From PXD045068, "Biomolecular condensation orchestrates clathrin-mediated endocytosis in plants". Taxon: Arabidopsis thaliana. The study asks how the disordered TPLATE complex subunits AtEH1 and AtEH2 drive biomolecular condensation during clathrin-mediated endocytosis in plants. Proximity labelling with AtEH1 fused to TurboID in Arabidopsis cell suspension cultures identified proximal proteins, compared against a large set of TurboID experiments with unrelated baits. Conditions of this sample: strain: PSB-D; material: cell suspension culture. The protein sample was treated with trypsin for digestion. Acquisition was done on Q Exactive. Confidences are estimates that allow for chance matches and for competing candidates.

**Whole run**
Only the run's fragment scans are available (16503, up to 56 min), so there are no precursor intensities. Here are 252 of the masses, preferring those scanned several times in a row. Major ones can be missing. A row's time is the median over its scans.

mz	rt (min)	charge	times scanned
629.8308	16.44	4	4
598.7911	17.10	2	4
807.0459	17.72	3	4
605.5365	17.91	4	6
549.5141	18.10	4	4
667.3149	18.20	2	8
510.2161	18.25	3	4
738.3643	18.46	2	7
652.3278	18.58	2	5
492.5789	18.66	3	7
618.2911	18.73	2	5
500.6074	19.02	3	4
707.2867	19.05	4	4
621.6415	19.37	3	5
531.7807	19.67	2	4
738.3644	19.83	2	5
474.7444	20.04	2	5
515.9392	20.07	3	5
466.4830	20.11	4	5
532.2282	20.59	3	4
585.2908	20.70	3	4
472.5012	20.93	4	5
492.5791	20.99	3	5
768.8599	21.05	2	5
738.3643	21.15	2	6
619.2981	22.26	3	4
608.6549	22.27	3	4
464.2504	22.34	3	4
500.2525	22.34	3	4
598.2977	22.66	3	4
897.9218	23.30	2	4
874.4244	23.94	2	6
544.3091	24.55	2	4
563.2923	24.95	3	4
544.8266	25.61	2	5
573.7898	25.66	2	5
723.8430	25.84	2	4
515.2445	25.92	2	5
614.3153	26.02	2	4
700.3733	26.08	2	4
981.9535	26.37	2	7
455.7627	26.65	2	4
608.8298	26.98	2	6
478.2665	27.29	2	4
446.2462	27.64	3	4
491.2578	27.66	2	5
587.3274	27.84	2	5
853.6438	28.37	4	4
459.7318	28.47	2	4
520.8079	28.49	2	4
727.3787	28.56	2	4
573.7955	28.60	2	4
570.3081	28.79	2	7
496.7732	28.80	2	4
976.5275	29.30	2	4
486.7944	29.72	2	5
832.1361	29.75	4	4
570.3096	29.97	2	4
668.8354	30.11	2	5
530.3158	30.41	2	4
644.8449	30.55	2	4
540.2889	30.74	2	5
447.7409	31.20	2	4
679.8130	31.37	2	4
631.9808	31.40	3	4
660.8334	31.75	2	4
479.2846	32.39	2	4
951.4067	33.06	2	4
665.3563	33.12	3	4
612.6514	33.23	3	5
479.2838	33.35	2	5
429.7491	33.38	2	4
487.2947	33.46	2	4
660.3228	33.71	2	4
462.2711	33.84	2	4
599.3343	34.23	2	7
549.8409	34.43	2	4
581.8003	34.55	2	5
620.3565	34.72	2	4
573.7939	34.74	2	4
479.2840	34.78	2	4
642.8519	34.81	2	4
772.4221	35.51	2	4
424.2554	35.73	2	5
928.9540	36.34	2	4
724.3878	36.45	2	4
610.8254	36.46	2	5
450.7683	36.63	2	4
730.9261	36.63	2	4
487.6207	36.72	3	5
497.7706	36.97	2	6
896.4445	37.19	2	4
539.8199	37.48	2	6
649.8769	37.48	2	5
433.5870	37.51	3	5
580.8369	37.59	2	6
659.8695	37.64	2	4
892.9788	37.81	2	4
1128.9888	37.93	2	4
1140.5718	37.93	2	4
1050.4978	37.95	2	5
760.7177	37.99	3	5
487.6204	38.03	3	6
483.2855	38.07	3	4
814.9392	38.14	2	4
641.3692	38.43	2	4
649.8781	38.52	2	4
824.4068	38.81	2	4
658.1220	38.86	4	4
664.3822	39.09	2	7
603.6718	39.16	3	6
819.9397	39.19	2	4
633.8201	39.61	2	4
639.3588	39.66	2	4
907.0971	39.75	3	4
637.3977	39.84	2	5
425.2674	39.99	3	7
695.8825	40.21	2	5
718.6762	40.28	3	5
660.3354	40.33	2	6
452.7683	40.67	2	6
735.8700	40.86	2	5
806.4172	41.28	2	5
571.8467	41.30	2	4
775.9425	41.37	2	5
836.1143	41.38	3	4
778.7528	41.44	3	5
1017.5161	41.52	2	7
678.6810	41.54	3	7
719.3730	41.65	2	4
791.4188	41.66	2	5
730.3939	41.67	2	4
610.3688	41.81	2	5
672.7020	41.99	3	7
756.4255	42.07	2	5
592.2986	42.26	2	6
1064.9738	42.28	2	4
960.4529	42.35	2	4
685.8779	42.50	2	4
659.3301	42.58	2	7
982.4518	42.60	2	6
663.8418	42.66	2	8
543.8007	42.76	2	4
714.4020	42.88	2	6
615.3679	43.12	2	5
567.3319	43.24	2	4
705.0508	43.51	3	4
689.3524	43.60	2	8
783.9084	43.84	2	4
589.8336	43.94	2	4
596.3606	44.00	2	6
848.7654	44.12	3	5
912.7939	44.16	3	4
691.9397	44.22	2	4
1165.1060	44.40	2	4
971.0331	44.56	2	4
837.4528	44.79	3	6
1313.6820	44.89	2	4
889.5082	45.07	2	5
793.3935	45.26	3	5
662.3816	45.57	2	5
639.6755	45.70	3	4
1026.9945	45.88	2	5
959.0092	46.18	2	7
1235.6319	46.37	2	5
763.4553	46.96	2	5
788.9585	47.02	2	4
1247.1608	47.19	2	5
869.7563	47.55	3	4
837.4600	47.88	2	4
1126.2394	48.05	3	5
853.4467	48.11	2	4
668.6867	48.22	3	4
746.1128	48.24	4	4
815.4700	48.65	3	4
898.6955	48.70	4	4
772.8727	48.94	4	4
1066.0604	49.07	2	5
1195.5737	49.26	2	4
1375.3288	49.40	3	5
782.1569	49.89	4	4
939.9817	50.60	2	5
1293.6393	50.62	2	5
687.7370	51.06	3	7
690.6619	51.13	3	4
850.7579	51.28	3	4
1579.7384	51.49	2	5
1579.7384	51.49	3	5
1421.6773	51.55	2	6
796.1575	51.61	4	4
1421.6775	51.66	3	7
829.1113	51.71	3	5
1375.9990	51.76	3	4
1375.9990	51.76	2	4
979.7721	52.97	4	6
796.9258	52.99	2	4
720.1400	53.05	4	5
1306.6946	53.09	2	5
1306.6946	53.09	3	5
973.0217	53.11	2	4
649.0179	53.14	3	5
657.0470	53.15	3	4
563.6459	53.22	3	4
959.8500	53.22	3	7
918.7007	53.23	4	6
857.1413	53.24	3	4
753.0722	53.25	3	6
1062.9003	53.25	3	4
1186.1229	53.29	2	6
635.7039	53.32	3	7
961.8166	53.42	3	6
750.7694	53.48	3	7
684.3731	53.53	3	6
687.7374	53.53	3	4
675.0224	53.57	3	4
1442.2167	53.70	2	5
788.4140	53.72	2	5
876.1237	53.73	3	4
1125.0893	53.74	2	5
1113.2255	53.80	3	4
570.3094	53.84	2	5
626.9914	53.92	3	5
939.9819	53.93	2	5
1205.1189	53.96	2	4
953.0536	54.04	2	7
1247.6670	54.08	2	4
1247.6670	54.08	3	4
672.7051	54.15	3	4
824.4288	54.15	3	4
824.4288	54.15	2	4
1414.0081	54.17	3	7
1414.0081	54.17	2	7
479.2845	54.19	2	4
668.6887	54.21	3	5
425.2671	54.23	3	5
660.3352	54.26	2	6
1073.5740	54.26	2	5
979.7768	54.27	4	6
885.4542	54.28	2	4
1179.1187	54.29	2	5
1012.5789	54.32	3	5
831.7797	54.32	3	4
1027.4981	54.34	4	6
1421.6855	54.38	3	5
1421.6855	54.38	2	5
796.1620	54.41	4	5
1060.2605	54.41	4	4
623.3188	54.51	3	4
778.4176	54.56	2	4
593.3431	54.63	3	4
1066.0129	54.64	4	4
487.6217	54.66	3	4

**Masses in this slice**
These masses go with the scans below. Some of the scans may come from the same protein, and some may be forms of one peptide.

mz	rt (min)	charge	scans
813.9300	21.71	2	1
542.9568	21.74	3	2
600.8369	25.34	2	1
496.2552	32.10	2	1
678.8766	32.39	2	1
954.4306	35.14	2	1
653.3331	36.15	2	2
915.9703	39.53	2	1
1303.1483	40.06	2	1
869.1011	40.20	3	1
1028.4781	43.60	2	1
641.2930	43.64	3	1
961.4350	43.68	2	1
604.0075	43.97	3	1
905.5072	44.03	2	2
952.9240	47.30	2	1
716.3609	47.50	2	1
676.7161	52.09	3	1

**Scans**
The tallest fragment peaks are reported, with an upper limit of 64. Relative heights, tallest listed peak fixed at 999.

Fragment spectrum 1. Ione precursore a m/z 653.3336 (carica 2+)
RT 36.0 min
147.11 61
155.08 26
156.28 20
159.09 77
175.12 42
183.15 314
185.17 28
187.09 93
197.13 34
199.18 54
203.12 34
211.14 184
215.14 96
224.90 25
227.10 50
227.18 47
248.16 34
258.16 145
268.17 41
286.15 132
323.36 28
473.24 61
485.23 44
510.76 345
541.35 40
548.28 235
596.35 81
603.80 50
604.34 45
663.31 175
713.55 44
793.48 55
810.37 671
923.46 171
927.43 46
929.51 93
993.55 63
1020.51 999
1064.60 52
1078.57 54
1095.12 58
Interpreted peaks:
175.12: y1 +R
548.28: y5
663.31: y6 +D
810.37: y7 +F
923.46: y8 +I
1020.51: y9 +P
510.76: y9(2+)
603.80: y10(2+) +W
286.15: b2 +VW
258.16: a2
183.15: PI-CO internal
211.14: PI internal
473.24: PIFD internal
159.09: Imm-W
Top hit: VWPIFDSAQSR
Confidence in the match: 0.99
Protein: AUGMIN subunit 6 (AUG6, Q94BP7)

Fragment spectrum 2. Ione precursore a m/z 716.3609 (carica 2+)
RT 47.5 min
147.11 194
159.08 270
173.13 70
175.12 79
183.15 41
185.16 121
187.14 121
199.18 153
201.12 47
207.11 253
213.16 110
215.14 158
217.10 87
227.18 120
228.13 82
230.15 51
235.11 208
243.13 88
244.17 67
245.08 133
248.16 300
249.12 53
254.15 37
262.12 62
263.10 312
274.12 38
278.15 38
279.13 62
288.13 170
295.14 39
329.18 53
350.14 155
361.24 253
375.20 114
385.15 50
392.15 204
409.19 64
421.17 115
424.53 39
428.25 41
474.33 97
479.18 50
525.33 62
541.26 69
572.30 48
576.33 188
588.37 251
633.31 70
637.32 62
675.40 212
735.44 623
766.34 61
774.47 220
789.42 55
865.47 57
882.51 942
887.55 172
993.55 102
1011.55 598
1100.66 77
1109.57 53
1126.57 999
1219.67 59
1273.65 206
Interpreted peaks:
147.11: y1 +K
248.16: y2 +T
361.24: y3 +L
474.33: y4 +L
588.37: y5 +N
735.44: y6 +F
882.51: y7 +F
1011.55: y8 +E
1126.57: y9 +D
1273.65: y10 +F
637.32: y10(2+)
159.08: b2 +AS
421.17: b4 +FD
230.15: y2-H2O
865.47: y7-NH3
993.55: y8-H2O
288.13: b3-H2O
278.15: a3
187.14: LT-CO internal
199.18: LL-CO internal
207.11: SF-CO internal
215.14: LT internal
217.10: SF-H2O internal
227.18: LL internal
228.13: NL internal
235.11: SF internal
245.08: DE internal
262.12: FN internal
263.10: FD internal
295.14: FF internal
350.14: SFD internal
375.20: FNL internal
392.15: FDE internal
409.19: FFN internal
Top hit: ASFDEFFNLLTK
Confidence in the match: 0.99
Protein: Protein PAT1 homolog 1 (PAT1H1, F4J077)

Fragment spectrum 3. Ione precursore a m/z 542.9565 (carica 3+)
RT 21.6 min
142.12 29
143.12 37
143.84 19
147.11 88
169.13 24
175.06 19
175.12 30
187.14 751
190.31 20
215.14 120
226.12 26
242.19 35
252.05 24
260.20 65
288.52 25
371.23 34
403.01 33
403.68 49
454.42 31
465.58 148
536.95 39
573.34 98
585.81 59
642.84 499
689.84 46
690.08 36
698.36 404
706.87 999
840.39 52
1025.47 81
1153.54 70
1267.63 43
Interpreted peaks:
147.11: y1 +K
260.20: y2 +L
573.34: y6
585.81: y11(2+)
642.84: y12(2+) +N
706.87: y13(2+) +Q
215.14: b2 +TL
242.19: y2-H2O
371.23: y3-NH3
698.36: y13-NH3(2+)
187.14: a2
536.95: precursor-H2O(3+)
226.12: PQ internal
Top hit: TLQNTRPQDGGAQLK
Confidence in the match: 0.90
Protein: Protein PAT1 homolog 1 (PAT1H1, F4J077)

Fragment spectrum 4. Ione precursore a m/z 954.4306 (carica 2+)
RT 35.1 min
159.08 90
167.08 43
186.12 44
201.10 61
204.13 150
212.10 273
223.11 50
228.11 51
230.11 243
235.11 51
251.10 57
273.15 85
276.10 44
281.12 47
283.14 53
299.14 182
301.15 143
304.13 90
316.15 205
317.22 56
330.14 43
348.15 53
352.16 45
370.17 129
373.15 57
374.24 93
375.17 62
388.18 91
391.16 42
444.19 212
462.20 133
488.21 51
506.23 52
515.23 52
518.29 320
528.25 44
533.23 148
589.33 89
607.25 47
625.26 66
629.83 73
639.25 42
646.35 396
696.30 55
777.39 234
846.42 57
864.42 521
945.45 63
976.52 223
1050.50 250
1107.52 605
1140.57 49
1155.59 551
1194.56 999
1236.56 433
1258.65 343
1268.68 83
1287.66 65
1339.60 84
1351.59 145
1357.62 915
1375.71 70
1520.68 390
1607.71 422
Interpreted peaks:
204.13: y2 +GK
317.22: y3 +L
374.24: y4 +G
518.29: y6 +GS
589.33: y7 +A
646.35: y8 +G
777.39: y9 +M
864.42: y10 +S
1050.50: y11 +W
1107.52: y12 +G
1194.56: y13 +S
1357.62: y14 +Y
1520.68: y15 +Y
1607.71: y16 +S
230.11: b3 +ASA
301.15: b4 +A
388.18: b5 +S
186.12: y2-H2O
846.42: y10-H2O
1339.60: y14-H2O
212.10: b3-H2O
283.14: b4-H2O
370.17: b5-H2O
533.23: b6-H2O
696.30: b7-H2O
273.15: a4
223.11: SY-CO internal
251.10: SY internal
276.10: SMG internal
Top hit: ASAASYYSGWSMGAGSGLGK
Confidence in the match: 0.99
Protein: Clathrin interactor EPSIN 1 (EPSIN1, Q8VY07)

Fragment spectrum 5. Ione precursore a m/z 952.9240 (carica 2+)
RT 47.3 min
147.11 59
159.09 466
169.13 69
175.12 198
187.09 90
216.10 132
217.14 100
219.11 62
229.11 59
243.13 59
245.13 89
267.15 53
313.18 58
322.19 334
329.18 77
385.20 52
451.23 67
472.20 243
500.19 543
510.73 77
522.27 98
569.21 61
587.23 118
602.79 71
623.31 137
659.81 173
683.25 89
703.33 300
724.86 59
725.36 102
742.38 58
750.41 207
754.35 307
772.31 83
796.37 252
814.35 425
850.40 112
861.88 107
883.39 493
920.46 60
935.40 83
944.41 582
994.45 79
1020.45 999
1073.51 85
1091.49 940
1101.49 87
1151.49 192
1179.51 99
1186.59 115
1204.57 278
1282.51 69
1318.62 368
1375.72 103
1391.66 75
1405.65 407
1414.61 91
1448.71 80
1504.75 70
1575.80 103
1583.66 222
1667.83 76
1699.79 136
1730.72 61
Interpreted peaks:
175.12: y1 +R
322.19: y2 +F
451.23: y3 +E
522.27: y4 +A
623.31: y5 +T
754.35: y6 +M
883.39: y7 +E
1020.45: y8 +H
510.73: y8(2+)
1091.49: y9 +A
1204.57: y10 +L
602.79: y10(2+)
1318.62: y11 +N
659.81: y11(2+)
1405.65: y12 +S
703.33: y12(2+)
796.37: y13(2+) +W
861.88: y14(2+) +M
500.19: b4
587.23: b5 +S
814.35: b7 +NL
1151.49: b10 +AHE
1282.51: b11 +M
1583.66: b14 +TAE
1730.72: b15 +F
569.21: b5-H2O
683.25: b6-H2O
472.20: a4
944.41: precursor-NH3(2+)
159.09: Imm-W
Top hit: (pyro)-QAMWSNLAHEMTAEFR
Confidence in the match: 0.99
Protein: AUGMIN subunit 6 (AUG6, Q94BP7)

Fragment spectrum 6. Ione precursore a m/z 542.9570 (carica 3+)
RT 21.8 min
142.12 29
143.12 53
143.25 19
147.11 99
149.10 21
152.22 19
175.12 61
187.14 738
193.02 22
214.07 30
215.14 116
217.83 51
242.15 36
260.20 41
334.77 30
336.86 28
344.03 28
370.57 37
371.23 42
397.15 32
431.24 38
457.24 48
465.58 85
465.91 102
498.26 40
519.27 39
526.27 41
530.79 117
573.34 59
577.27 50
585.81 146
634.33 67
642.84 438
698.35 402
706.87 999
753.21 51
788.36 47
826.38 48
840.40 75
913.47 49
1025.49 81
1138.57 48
Same precursor as scan 3 and at about the same time. The peaks in common include that scan's b2, y1, y2, y6, y11(2+), y12(2+) and y13(2+).
Interpreted peaks:
147.11: y1 +K
260.20: y2 +L
573.34: y6
585.81: y11(2+)
642.84: y12(2+) +N
706.87: y13(2+) +Q
215.14: b2 +TL
457.24: b4 +QN
371.23: y3-NH3
634.33: y12-NH3(2+)
698.35: y13-NH3(2+)
187.14: a2
242.15: LQ internal
Top hit: TLQNTRPQDGGAQLK
Confidence in the match: 0.99
Protein: Protein PAT1 homolog 1 (PAT1H1, F4J077)

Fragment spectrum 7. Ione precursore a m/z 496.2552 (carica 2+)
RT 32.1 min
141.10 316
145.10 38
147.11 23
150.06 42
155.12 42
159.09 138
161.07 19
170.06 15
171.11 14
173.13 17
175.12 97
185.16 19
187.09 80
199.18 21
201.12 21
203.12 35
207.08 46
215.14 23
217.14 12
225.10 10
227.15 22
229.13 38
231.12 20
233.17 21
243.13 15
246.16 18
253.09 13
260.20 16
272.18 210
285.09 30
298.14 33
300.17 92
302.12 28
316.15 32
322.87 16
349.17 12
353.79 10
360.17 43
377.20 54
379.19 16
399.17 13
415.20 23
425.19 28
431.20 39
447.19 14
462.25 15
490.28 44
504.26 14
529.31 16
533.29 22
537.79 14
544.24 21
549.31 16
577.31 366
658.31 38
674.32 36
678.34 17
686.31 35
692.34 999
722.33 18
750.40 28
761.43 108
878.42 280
Interpreted peaks:
175.12: y1 +R
246.16: y2 +A
377.20: y3 +M
490.28: y4 +I
577.31: y5 +S
692.34: y6 +D
878.42: y7 +W
300.17: b2 +LW
415.20: b3 +D
229.13: y2-NH3
360.17: y3-NH3
674.32: y6-H2O
431.20: y7-NH3(2+)
272.18: a2
173.13: SI-CO internal
201.12: SI internal
298.14: DSI-H2O internal
302.12: WD internal
316.15: DSI internal
447.19: DSIM internal
159.09: Imm-W
Top hit: LWDSIMAR
Confidence in the match: 0.99
Protein: AUGMIN subunit 6 (AUG6, Q94BP7)

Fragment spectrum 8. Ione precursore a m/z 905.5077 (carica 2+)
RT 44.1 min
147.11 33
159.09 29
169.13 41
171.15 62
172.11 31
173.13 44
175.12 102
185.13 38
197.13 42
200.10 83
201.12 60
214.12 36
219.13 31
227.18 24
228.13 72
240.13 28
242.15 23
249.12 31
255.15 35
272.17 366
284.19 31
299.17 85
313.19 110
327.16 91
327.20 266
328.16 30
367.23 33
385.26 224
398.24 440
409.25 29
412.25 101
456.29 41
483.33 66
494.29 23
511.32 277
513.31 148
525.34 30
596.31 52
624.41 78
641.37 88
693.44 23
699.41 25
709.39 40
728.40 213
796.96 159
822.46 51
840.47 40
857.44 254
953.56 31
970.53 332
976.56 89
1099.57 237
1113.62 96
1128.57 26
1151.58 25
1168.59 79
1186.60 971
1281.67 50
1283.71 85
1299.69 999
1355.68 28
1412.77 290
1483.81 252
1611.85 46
Interpreted peaks:
175.12: y1 +R
272.17: y2 +P
385.26: y3 +L
456.29: y4 +A
513.31: y5 +G
641.37: y6 +Q
728.40: y7 +S
857.44: y8 +E
970.53: y9 +L
1099.57: y10 +E
1186.60: y11 +S
1299.69: y12 +I
1412.77: y13 +I
1483.81: y14 +A
327.20: b3 +VVQ
398.24: b4 +A
511.32: b5 +I
255.15: y2-NH3
1168.59: y11-H2O
1281.67: y12-H2O
494.29: b5-NH3
693.44: b7-H2O
822.46: b8-H2O
171.15: a2
483.33: a5
172.11: QA-CO internal
185.13: AI internal
200.10: QA internal
227.18: II internal
228.13: VQ internal
242.15: GAL internal
299.17: VQA internal
313.19: QAI internal
412.25: VQAI internal
Top hit: VVQAIISELESQGALPR
Confidence in the match: 0.99
Protein: AUGMIN subunit 6 (AUG6, Q94BP7)

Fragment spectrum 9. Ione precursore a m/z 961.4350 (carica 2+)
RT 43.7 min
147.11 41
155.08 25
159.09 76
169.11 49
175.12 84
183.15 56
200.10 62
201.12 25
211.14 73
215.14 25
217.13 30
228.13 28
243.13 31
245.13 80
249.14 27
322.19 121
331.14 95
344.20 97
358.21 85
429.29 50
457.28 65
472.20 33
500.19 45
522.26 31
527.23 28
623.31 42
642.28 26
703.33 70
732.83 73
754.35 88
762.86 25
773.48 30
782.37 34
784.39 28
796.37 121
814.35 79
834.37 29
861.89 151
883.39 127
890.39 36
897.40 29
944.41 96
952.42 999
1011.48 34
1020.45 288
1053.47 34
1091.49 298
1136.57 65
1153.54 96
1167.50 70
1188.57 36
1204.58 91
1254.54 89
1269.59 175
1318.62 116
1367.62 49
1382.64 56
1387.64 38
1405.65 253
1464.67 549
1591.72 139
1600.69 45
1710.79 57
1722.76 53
Against scan 5, this peptide measures about 17.02 Da heavier. Shared peaks include that scan's y8, y9, y10, y11, y12, y12(2+), y13(2+) and y14(2+). Shifted by that mass: scan 5's b14 to 1600.69.
Interpreted peaks:
175.12: y1 +R
322.19: y2 +F
522.26: y4 +AE
623.31: y5 +T
754.35: y6 +M
883.39: y7 +E
1020.45: y8 +H
1091.49: y9 +A
1204.58: y10 +L
1318.62: y11 +N
1405.65: y12 +S
703.33: y12(2+)
1591.72: y13 +W
796.37: y13(2+)
1722.76: y14 +M
861.89: y14(2+)
897.40: y15(2+) +A
200.10: b2 +QA
331.14: b3 +M
1600.69: b14
1387.64: y12-H2O
500.19: b4-NH3
814.35: b7-NH3
952.42: precursor-H2O(2+)
228.13: NL internal
159.09: Imm-W
Top hit: QAMWSNLAHEMTAEFR
Confidence in the match: 0.99
Protein: AUGMIN subunit 6 (AUG6, Q94BP7)

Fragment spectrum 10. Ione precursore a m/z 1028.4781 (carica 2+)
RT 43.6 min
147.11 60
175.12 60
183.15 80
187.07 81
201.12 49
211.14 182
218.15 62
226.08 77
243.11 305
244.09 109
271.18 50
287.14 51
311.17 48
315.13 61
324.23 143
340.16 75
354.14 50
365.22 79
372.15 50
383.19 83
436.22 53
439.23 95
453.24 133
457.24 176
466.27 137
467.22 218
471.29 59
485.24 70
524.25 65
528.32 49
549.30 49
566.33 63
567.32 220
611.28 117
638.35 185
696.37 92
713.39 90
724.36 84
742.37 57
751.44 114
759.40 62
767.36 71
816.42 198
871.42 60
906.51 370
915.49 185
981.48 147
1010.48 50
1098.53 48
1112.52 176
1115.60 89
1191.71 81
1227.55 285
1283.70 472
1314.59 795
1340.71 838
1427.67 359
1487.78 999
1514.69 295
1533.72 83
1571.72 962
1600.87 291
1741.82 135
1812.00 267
Interpreted peaks:
147.11: y1 +K
218.15: y2 +A
365.22: y3 +F
466.27: y4 +T
567.32: y5 +T
638.35: y6 +A
751.44: y7 +L
981.48: y9 +DD
1112.52: y10 +M
1227.55: y11 +D
1314.59: y12 +S
1427.67: y13 +L
1514.69: y14 +S
1571.72: y15 +G
1741.82: y17 +GL
871.42: y17(2+)
187.07: b2 +GE
244.09: b3 +G
315.13: b4 +A
372.15: b5 +G
485.24: b6 +L
742.37: b9 +GSL
201.12: y2-NH3
549.30: y5-H2O
226.08: b3-H2O
354.14: b5-H2O
467.22: b6-H2O
524.25: b7-H2O
611.28: b8-H2O
724.36: b9-H2O
287.14: a4
457.24: a6
Top hit: GEGAGLGSLSDMDDLATTFAK
Confidence in the match: 0.99
Protein: Protein PAT1 homolog 1 (PAT1H1, F4J077)
Likely co-fragmented peptide: NQPLIFGPASIVGGPLSTER/2 at m/z 1027.05, with y1 175.12, b2 243.11, b3 340.16, b4 453.24, b5 566.33, b6 713.39, y7 759.40, y8 816.42, y9 915.49, y11 1115.60, y13 1283.70, y14 1340.71, y15 1487.78, y16 1600.87

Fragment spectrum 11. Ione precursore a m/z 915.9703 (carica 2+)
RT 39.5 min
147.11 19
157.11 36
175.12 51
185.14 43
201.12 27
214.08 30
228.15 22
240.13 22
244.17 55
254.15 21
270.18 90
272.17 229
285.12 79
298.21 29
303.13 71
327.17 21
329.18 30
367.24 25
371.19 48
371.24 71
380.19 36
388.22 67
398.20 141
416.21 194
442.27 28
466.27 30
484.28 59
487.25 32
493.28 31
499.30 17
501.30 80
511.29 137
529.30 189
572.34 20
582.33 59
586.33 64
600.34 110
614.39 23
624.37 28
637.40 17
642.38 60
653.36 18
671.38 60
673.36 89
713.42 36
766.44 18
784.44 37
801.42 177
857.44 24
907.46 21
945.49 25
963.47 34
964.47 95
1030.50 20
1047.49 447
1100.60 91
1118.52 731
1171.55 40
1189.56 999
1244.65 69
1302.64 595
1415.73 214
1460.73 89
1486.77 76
Interpreted peaks:
175.12: y1 +R
272.17: y2 +P
371.24: y3 +V
499.30: y4 +Q
586.33: y5 +S
673.36: y6 +S
801.42: y7 +Q
1047.49: y9 +MD
1118.52: y10 +A
1189.56: y11 +A
1302.64: y12 +L
1415.73: y13 +L
1486.77: y14 +A
201.12: b2 +IS
416.21: b5 +GSA
529.30: b6 +L
642.38: b7 +L
713.42: b8 +A
157.11: y1-H2O
1171.55: y11-H2O
240.13: b3-H2O
327.17: b4-H2O
398.20: b5-H2O
511.29: b6-H2O
624.37: b7-H2O
766.44: b9-H2O
388.22: a5
501.30: a6
907.46: precursor-NH3(2+)
285.12: QSS-H2O internal
298.21: ALL internal
303.13: QSS internal
329.18: GSAL internal
Top hit: ISGSALLAAMDQSSQVPR
Confidence in the match: 0.99
Protein: AUGMIN subunit 6 (AUG6, Q94BP7)
Likely co-fragmented peptide: GVLVESGSPEEFQLLPK/2 at m/z 914.99, with y1 147.11, y2 244.17, b3 270.18, y9 1100.60, y11 1244.65, y13 1460.73

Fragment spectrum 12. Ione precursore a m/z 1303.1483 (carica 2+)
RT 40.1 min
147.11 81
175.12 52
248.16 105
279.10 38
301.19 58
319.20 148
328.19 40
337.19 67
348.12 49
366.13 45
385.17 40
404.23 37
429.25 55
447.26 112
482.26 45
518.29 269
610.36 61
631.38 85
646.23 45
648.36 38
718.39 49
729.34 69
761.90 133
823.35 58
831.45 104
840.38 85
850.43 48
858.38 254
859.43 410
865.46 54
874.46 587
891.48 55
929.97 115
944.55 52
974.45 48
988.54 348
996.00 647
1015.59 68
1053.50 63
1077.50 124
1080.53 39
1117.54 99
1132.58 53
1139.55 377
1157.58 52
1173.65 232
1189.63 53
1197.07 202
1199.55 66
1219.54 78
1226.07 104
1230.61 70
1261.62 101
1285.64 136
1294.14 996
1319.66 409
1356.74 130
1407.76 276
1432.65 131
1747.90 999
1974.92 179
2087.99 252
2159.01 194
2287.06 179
Interpreted peaks:
147.11: y1 +K
248.16: y2 +T
319.20: y3 +A
447.26: y4 +Q
518.29: y5 +A
631.38: y6 +I
831.45: y8 +AE
944.55: y9 +L
1015.59: y10 +A
1173.65: y12 +GT
1407.76: y14 +PH
1747.90: y17 +PWG
874.46: y17(2+)
996.00: y19(2+) +NE
1053.50: y20(2+) +D
1139.55: y22(2+) +AT
1197.07: y23(2+) +D
328.19: b3 +VLD
729.34: b7
858.38: b8 +E
1432.65: b13
1974.92: b19
2087.99: b20 +I
2159.01: b21 +A
2287.06: b22 +Q
301.19: y3-H2O
429.25: y4-H2O
865.46: y17-H2O(2+)
929.97: y18-H2O(2+)
482.26: b5-H2O
840.38: b8-H2O
1294.14: precursor-H2O(2+)
Top hit: VLDATDNEPWGPHGTALAEIAQATK
Confidence in the match: 0.99
Protein: Clathrin interactor EPSIN 1 (EPSIN1, Q8VY07)

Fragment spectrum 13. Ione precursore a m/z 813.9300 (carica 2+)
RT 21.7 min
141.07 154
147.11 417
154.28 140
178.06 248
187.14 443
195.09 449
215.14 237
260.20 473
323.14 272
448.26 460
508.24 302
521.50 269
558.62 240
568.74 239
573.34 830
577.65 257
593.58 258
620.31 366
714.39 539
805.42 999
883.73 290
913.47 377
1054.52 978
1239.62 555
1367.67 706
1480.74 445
Same neutral mass as scan 3, in a different charge state and at about the same time. Recurring here: scan 3's b2, y1, y2 and y6.
Interpreted peaks:
147.11: y1 +K
260.20: y2 +L
573.34: y6
913.47: y9 +PQD
215.14: b2 +TL
714.39: b6
1054.52: b9 +PQD
1239.62: b12 +GGA
620.31: b12(2+)
1367.67: b13 +Q
1480.74: b14 +L
187.14: a2
805.42: precursor-NH3(2+)
Top hit: TLQNTRPQDGGAQLK
Confidence in the match: 0.90
Protein: Protein PAT1 homolog 1 (PAT1H1, F4J077)

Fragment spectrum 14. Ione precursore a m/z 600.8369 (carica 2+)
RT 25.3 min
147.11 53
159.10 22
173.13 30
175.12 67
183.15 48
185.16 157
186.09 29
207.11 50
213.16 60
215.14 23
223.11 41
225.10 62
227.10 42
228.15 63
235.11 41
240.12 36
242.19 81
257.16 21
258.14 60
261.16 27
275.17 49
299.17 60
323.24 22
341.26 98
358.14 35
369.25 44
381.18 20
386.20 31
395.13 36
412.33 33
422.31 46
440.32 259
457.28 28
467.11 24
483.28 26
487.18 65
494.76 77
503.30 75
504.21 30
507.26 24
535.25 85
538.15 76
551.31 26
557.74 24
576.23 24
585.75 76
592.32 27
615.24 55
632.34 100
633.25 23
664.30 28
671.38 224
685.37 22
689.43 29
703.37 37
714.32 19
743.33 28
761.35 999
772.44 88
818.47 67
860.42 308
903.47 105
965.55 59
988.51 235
Interpreted peaks:
147.11: y1 +K
275.17: y2 +Q
535.25: y4 +ME
664.30: y5 +E
761.35: y6 +P
381.18: y6(2+)
860.42: y7 +V
988.51: y8 +K
494.76: y8(2+)
551.31: y9(2+) +L
213.16: b2 +VL
341.26: b3 +K
440.32: b4 +V
257.16: y2-H2O
258.14: y2-NH3
386.20: y3-H2O
743.33: y6-H2O
323.24: b3-H2O
422.31: b4-H2O
185.16: a2
412.33: a4
592.32: precursor-NH3(2+)
227.10: PE internal
242.19: LK internal
358.14: PEM internal
487.18: PEME internal
615.24: PEMEQ internal
Top hit: VLKVPEMEQK
Confidence in the match: 0.99
Protein: Clathrin interactor EPSIN 1 (EPSIN1, Q8VY07)

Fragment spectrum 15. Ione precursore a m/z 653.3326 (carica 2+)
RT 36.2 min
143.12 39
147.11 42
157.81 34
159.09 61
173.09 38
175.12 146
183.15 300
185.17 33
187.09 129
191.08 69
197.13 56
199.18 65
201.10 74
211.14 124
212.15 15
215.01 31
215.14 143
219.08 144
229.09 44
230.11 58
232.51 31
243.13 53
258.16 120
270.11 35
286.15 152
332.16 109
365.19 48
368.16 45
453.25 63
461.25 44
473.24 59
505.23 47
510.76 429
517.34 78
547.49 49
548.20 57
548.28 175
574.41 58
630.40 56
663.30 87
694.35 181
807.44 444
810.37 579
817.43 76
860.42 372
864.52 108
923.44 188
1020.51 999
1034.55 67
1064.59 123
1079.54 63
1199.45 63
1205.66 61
Same precursor as scan 1 and at about the same time. Shared peaks include scan 1's b2, y1, y5, y6, y7, y9 and y9(2+).
Interpreted peaks:
175.12: y1 +R
461.25: y4 +AQS
548.28: y5 +S
663.30: y6 +D
810.37: y7 +F
1020.51: y9 +PI
510.76: y9(2+)
286.15: b2 +VW
258.16: a2
183.15: PI-CO internal
211.14: PI internal
473.24: PIFD internal
159.09: Imm-W
Top hit: VWPIFDSAQSR
Confidence in the match: 0.99
Protein: AUGMIN subunit 6 (AUG6, Q94BP7)

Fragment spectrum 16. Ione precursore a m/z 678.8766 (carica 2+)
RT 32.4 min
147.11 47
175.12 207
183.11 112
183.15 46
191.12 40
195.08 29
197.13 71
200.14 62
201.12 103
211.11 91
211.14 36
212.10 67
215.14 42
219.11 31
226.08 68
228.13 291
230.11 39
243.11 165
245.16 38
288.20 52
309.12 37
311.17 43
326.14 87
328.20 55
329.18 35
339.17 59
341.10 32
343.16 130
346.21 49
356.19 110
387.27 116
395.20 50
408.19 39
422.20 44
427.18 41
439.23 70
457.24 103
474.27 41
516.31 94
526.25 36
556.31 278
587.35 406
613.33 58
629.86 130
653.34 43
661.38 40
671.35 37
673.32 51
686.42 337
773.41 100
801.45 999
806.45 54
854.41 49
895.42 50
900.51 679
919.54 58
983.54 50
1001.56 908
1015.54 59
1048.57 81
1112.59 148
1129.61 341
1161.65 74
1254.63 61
Interpreted peaks:
175.12: y1 +R
288.20: y2 +I
387.27: y3 +V
516.31: y4 +E
587.35: y5 +A
686.42: y6 +V
801.45: y7 +D
900.51: y8 +V
1001.56: y9 +T
1129.61: y10 +Q
228.13: b2 +IN
356.19: b3 +Q
457.24: b4 +T
556.31: b5 +V
983.54: y9-H2O
1112.59: y10-NH3
613.33: y11-H2O(2+)
211.11: b2-NH3
339.17: b3-NH3
439.23: b4-H2O
200.14: a2
328.20: a3
183.11: TV-H2O internal
201.12: TV internal
212.10: QT-H2O internal
230.11: QT internal
243.11: NQ internal
311.17: QTV-H2O internal
329.18: QTV internal
Top hit: INQTVDVAEVIR
Confidence in the match: 0.99
Protein: AUGMIN subunit 6 (AUG6, Q94BP7)
Likely co-fragmented peptide: LNDLEDALQQAK/2 at m/z 679.35, with y1 147.11, b3 343.16, y3 346.21, y4 474.27, y7 773.41, y9 1015.54

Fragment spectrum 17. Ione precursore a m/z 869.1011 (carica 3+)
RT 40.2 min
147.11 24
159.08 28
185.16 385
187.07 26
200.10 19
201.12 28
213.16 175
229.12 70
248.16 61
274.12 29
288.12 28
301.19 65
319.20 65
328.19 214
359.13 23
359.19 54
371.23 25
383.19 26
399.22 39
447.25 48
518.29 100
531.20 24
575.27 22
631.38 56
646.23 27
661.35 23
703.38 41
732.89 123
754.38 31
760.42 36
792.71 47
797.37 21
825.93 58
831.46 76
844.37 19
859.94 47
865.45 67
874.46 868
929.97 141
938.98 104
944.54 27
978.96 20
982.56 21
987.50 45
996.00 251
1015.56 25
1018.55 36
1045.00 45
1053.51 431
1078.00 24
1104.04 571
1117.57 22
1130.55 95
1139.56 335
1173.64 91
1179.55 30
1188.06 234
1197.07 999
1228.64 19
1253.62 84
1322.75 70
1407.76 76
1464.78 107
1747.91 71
Same neutral mass as scan 12, at another charge and at about the same time. Recurring here: scan 12's y12, y14, y17, y17(2+), y19(2+), y20(2+), y22(2+) and y23(2+).
Interpreted peaks:
147.11: y1 +K
248.16: y2 +T
319.20: y3 +A
447.25: y4 +Q
518.29: y5 +A
631.38: y6 +I
760.42: y7 +E
831.46: y8 +A
944.54: y9 +L
1173.64: y12 +GTA
1407.76: y14 +PH
1464.78: y15 +G
732.89: y15(2+)
825.93: y16(2+) +W
1747.91: y17 +P
874.46: y17(2+)
938.98: y18(2+) +E
996.00: y19(2+) +N
1053.51: y20(2+) +D
1104.04: y21(2+) +T
1139.56: y22(2+) +A
1197.07: y23(2+) +D
1253.62: y24(2+) +L
213.16: b2 +VL
328.19: b3 +D
399.22: b4 +A
301.19: y3-H2O
865.45: y17-H2O(2+)
929.97: y18-H2O(2+)
1045.00: y20-NH3(2+)
1130.55: y22-H2O(2+)
1188.06: y23-H2O(2+)
978.96: b19-H2O(2+)
185.16: a2
371.23: a4
187.07: DA internal
200.10: AQ internal
201.12: LD-CO internal
229.12: LD internal
288.12: DAT internal
575.27: PWGPH internal
Top hit: VLDATDNEPWGPHGTALAEIAQATK
Confidence in the match: 0.99
Protein: Clathrin interactor EPSIN 1 (EPSIN1, Q8VY07)

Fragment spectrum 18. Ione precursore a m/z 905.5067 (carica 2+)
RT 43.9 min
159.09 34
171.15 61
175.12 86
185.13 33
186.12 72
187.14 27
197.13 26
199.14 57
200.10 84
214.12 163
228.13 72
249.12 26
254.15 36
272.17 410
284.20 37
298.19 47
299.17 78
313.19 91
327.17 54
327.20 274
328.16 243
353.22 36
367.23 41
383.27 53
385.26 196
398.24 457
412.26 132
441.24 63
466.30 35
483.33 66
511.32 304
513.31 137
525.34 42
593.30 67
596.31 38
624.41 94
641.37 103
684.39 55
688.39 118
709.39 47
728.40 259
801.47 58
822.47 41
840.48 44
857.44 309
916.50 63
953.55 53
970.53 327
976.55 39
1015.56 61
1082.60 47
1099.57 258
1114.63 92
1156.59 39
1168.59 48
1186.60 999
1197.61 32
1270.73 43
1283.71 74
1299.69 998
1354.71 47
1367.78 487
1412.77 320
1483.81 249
Same precursor as scan 8 and at about the same time. The peaks in common include scan 8's y7, y8, y9, y10, y11, y12, y13 and y14.
Interpreted peaks:
175.12: y1 +R
272.17: y2 +P
385.26: y3 +L
513.31: y5 +GA
641.37: y6 +Q
728.40: y7 +S
857.44: y8 +E
970.53: y9 +L
1099.57: y10 +E
1186.60: y11 +S
1299.69: y12 +I
1412.77: y13 +I
1483.81: y14 +A
199.14: b2 +VV
327.20: b3 +Q
398.24: b4 +A
511.32: b5 +I
624.41: b6 +I
840.48: b8 +SE
1082.60: b10 +LE
1354.71: b13 +SQG
1168.59: y11-H2O
822.47: b8-H2O
171.15: a2
483.33: a5
185.13: AI internal
200.10: QA internal
228.13: VQ internal
299.17: VQA internal
313.19: QAI internal
412.26: VQAI internal
Top hit: VVQAIISELESQGALPR
Confidence in the match: 0.99
Protein: AUGMIN subunit 6 (AUG6, Q94BP7)

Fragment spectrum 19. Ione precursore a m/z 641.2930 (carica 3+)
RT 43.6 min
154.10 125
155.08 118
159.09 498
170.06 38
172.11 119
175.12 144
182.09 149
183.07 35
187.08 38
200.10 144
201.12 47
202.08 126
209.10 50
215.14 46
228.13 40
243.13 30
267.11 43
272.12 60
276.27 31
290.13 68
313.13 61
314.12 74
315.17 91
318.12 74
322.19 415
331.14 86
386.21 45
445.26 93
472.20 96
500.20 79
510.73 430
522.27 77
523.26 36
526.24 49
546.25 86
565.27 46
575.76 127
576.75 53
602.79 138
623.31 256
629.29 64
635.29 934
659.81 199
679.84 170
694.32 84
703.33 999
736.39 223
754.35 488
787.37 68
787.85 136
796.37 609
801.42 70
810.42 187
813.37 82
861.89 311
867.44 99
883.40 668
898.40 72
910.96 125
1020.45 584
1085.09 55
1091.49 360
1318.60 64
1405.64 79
Same neutral mass as scan 9, at another charge and at about the same time. Recurring here: that scan's y7, y8, y9, y11, y12, y12(2+), y13(2+) and y14(2+).
Interpreted peaks:
175.12: y1 +R
322.19: y2 +F
522.27: y4 +AE
623.31: y5 +T
754.35: y6 +M
883.40: y7 +E
1020.45: y8 +H
510.73: y8(2+)
1091.49: y9 +A
546.25: y9(2+)
602.79: y10(2+) +L
1318.60: y11 +N
659.81: y11(2+)
1405.64: y12 +S
703.33: y12(2+)
796.37: y13(2+) +W
861.89: y14(2+) +M
200.10: b2 +QA
331.14: b3 +M
694.32: y12-H2O(2+)
787.85: y13-NH3(2+)
182.09: b2-H2O
183.07: b2-NH3
313.13: b3-H2O
314.12: b3-NH3
500.20: b4-NH3
813.37: b7-H2O
575.76: b10-H2O(2+)
172.11: a2
635.29: precursor-H2O(3+)
202.08: SN internal
209.10: AH internal
228.13: NL internal
267.11: HE internal
290.13: MW-CO internal
315.17: SNL internal
318.12: MW internal
159.09: Imm-W
Top hit: QAMWSNLAHEMTAEFR
Confidence in the match: 0.99
Protein: AUGMIN subunit 6 (AUG6, Q94BP7)

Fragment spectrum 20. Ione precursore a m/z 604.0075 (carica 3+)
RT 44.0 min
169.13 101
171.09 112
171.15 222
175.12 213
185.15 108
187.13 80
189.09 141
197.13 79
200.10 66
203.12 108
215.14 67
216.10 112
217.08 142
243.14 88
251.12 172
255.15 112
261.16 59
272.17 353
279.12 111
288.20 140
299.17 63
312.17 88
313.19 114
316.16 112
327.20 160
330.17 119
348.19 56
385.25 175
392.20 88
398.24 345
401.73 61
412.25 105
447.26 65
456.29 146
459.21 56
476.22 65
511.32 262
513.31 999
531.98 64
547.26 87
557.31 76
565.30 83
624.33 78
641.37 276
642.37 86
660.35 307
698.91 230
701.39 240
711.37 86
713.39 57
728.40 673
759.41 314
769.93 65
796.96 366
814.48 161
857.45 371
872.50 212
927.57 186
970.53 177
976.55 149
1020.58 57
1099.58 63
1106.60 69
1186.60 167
The same neutral mass as scan 8, at another charge and at about the same time. Recurring here: that scan's y4, y5, y6, y7, y8, y9, y10 and y11.
Interpreted peaks:
175.12: y1 +R
272.17: y2 +P
385.25: y3 +L
456.29: y4 +A
513.31: y5 +G
641.37: y6 +Q
728.40: y7 +S
857.45: y8 +E
970.53: y9 +L
1099.58: y10 +E
1186.60: y11 +S
327.20: b3 +VVQ
398.24: b4 +A
511.32: b5 +I
255.15: y2-NH3
711.37: y7-NH3
171.15: a2
189.09: SE-CO internal
200.10: QA internal
215.14: EL-CO internal
216.10: SQ internal
217.08: SE internal
243.14: EL internal
299.17: VQA internal
313.19: QAI internal
330.17: ISE internal
412.25: VQAI internal
459.21: SELE internal
Top hit: VVQAIISELESQGALPR
Confidence in the match: 0.99
Protein: AUGMIN subunit 6 (AUG6, Q94BP7)

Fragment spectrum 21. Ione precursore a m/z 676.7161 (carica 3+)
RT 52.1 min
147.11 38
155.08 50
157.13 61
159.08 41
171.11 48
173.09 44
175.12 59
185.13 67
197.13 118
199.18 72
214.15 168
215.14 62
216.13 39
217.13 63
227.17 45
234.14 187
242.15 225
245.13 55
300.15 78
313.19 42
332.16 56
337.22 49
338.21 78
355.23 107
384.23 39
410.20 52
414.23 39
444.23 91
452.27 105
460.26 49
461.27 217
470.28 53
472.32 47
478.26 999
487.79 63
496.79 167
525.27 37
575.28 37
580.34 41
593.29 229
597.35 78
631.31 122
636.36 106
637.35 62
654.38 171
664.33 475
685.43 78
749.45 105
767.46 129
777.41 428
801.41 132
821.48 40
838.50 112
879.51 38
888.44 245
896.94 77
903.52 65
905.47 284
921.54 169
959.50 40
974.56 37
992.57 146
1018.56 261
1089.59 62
Interpreted peaks:
147.11: y1 +K
234.14: y2 +S
478.26: y4 +PF
593.29: y5 +D
664.33: y6 +A
777.41: y7 +L
905.47: y8 +Q
1018.56: y9 +L
1089.59: y10 +A
242.15: b2 +QI
355.23: b3 +L
597.35: b5 +LE
654.38: b6 +G
767.46: b7 +L
838.50: b8 +A
216.13: y2-H2O
460.26: y4-H2O
575.28: y5-H2O
888.44: y8-NH3
444.23: y8-H2O(2+)
337.22: b3-H2O
338.21: b3-NH3
636.36: b6-H2O
637.35: b6-NH3
749.45: b7-H2O
821.48: b8-NH3
921.54: b9-H2O
992.57: b10-H2O
214.15: a2
155.08: AT-H2O internal
157.13: LA-CO internal
171.11: GL internal
173.09: AT internal
185.13: LA internal
199.18: IL-CO internal
217.13: PF-CO internal
227.17: IL internal
245.13: PF internal
300.15: LEG internal
313.19: ALQ internal
332.16: PFS internal
414.23: TALQ internal
Top hit: QILLEGLATALQLADPFSK
Confidence in the match: 0.99
Protein: Protein PAT1 homolog 1 (PAT1H1, F4J077)

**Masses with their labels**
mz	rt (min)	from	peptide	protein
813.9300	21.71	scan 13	TLQNTRPQDGGAQLK	PAT1H1
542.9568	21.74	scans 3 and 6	TLQNTRPQDGGAQLK	PAT1H1
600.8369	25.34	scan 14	VLKVPEMEQK	EPSIN1
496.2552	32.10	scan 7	LWDSIMAR	AUG6
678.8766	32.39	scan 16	INQTVDVAEVIR	AUG6
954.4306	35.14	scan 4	ASAASYYSGWSMGAGSGLGK	EPSIN1
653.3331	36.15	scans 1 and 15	VWPIFDSAQSR	AUG6
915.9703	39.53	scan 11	ISGSALLAAMDQSSQVPR	AUG6
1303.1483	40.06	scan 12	VLDATDNEPWGPHGTALAEIAQATK	EPSIN1
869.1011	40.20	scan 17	VLDATDNEPWGPHGTALAEIAQATK	EPSIN1
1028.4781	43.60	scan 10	GEGAGLGSLSDMDDLATTFAK	PAT1H1
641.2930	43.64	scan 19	QAMWSNLAHEMTAEFR	AUG6
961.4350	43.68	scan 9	QAMWSNLAHEMTAEFR	AUG6
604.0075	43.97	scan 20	VVQAIISELESQGALPR	AUG6
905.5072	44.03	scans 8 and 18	VVQAIISELESQGALPR	AUG6
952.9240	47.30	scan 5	(pyro)-QAMWSNLAHEMTAEFR	AUG6
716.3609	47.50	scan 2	ASFDEFFNLLTK	PAT1H1
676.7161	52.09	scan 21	QILLEGLATALQLADPFSK	PAT1H1

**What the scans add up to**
- Scans 1, 5, 7, 8, 9, 11, 15, 16, 18, 19 and 20: 6 peptides of AUGMIN subunit 6 (AUG6, Q94BP7). These scans cover residues 77-87, 92-108, 194-209, 259-266, 291-308 and 367-378 of its 741 residues.
- Scans 2, 3, 6, 10, 13 and 21: 4 peptides of Protein PAT1 homolog 1 (PAT1H1, F4J077). These scans cover residues 69-89, 509-523, 527-545 and 693-704 of its 782 residues.
- Scans 4, 12, 14 and 17: 3 peptides of Clathrin interactor EPSIN 1 (EPSIN1, Q8VY07). These scans cover residues 22-56 and 500-519 of its 560 residues.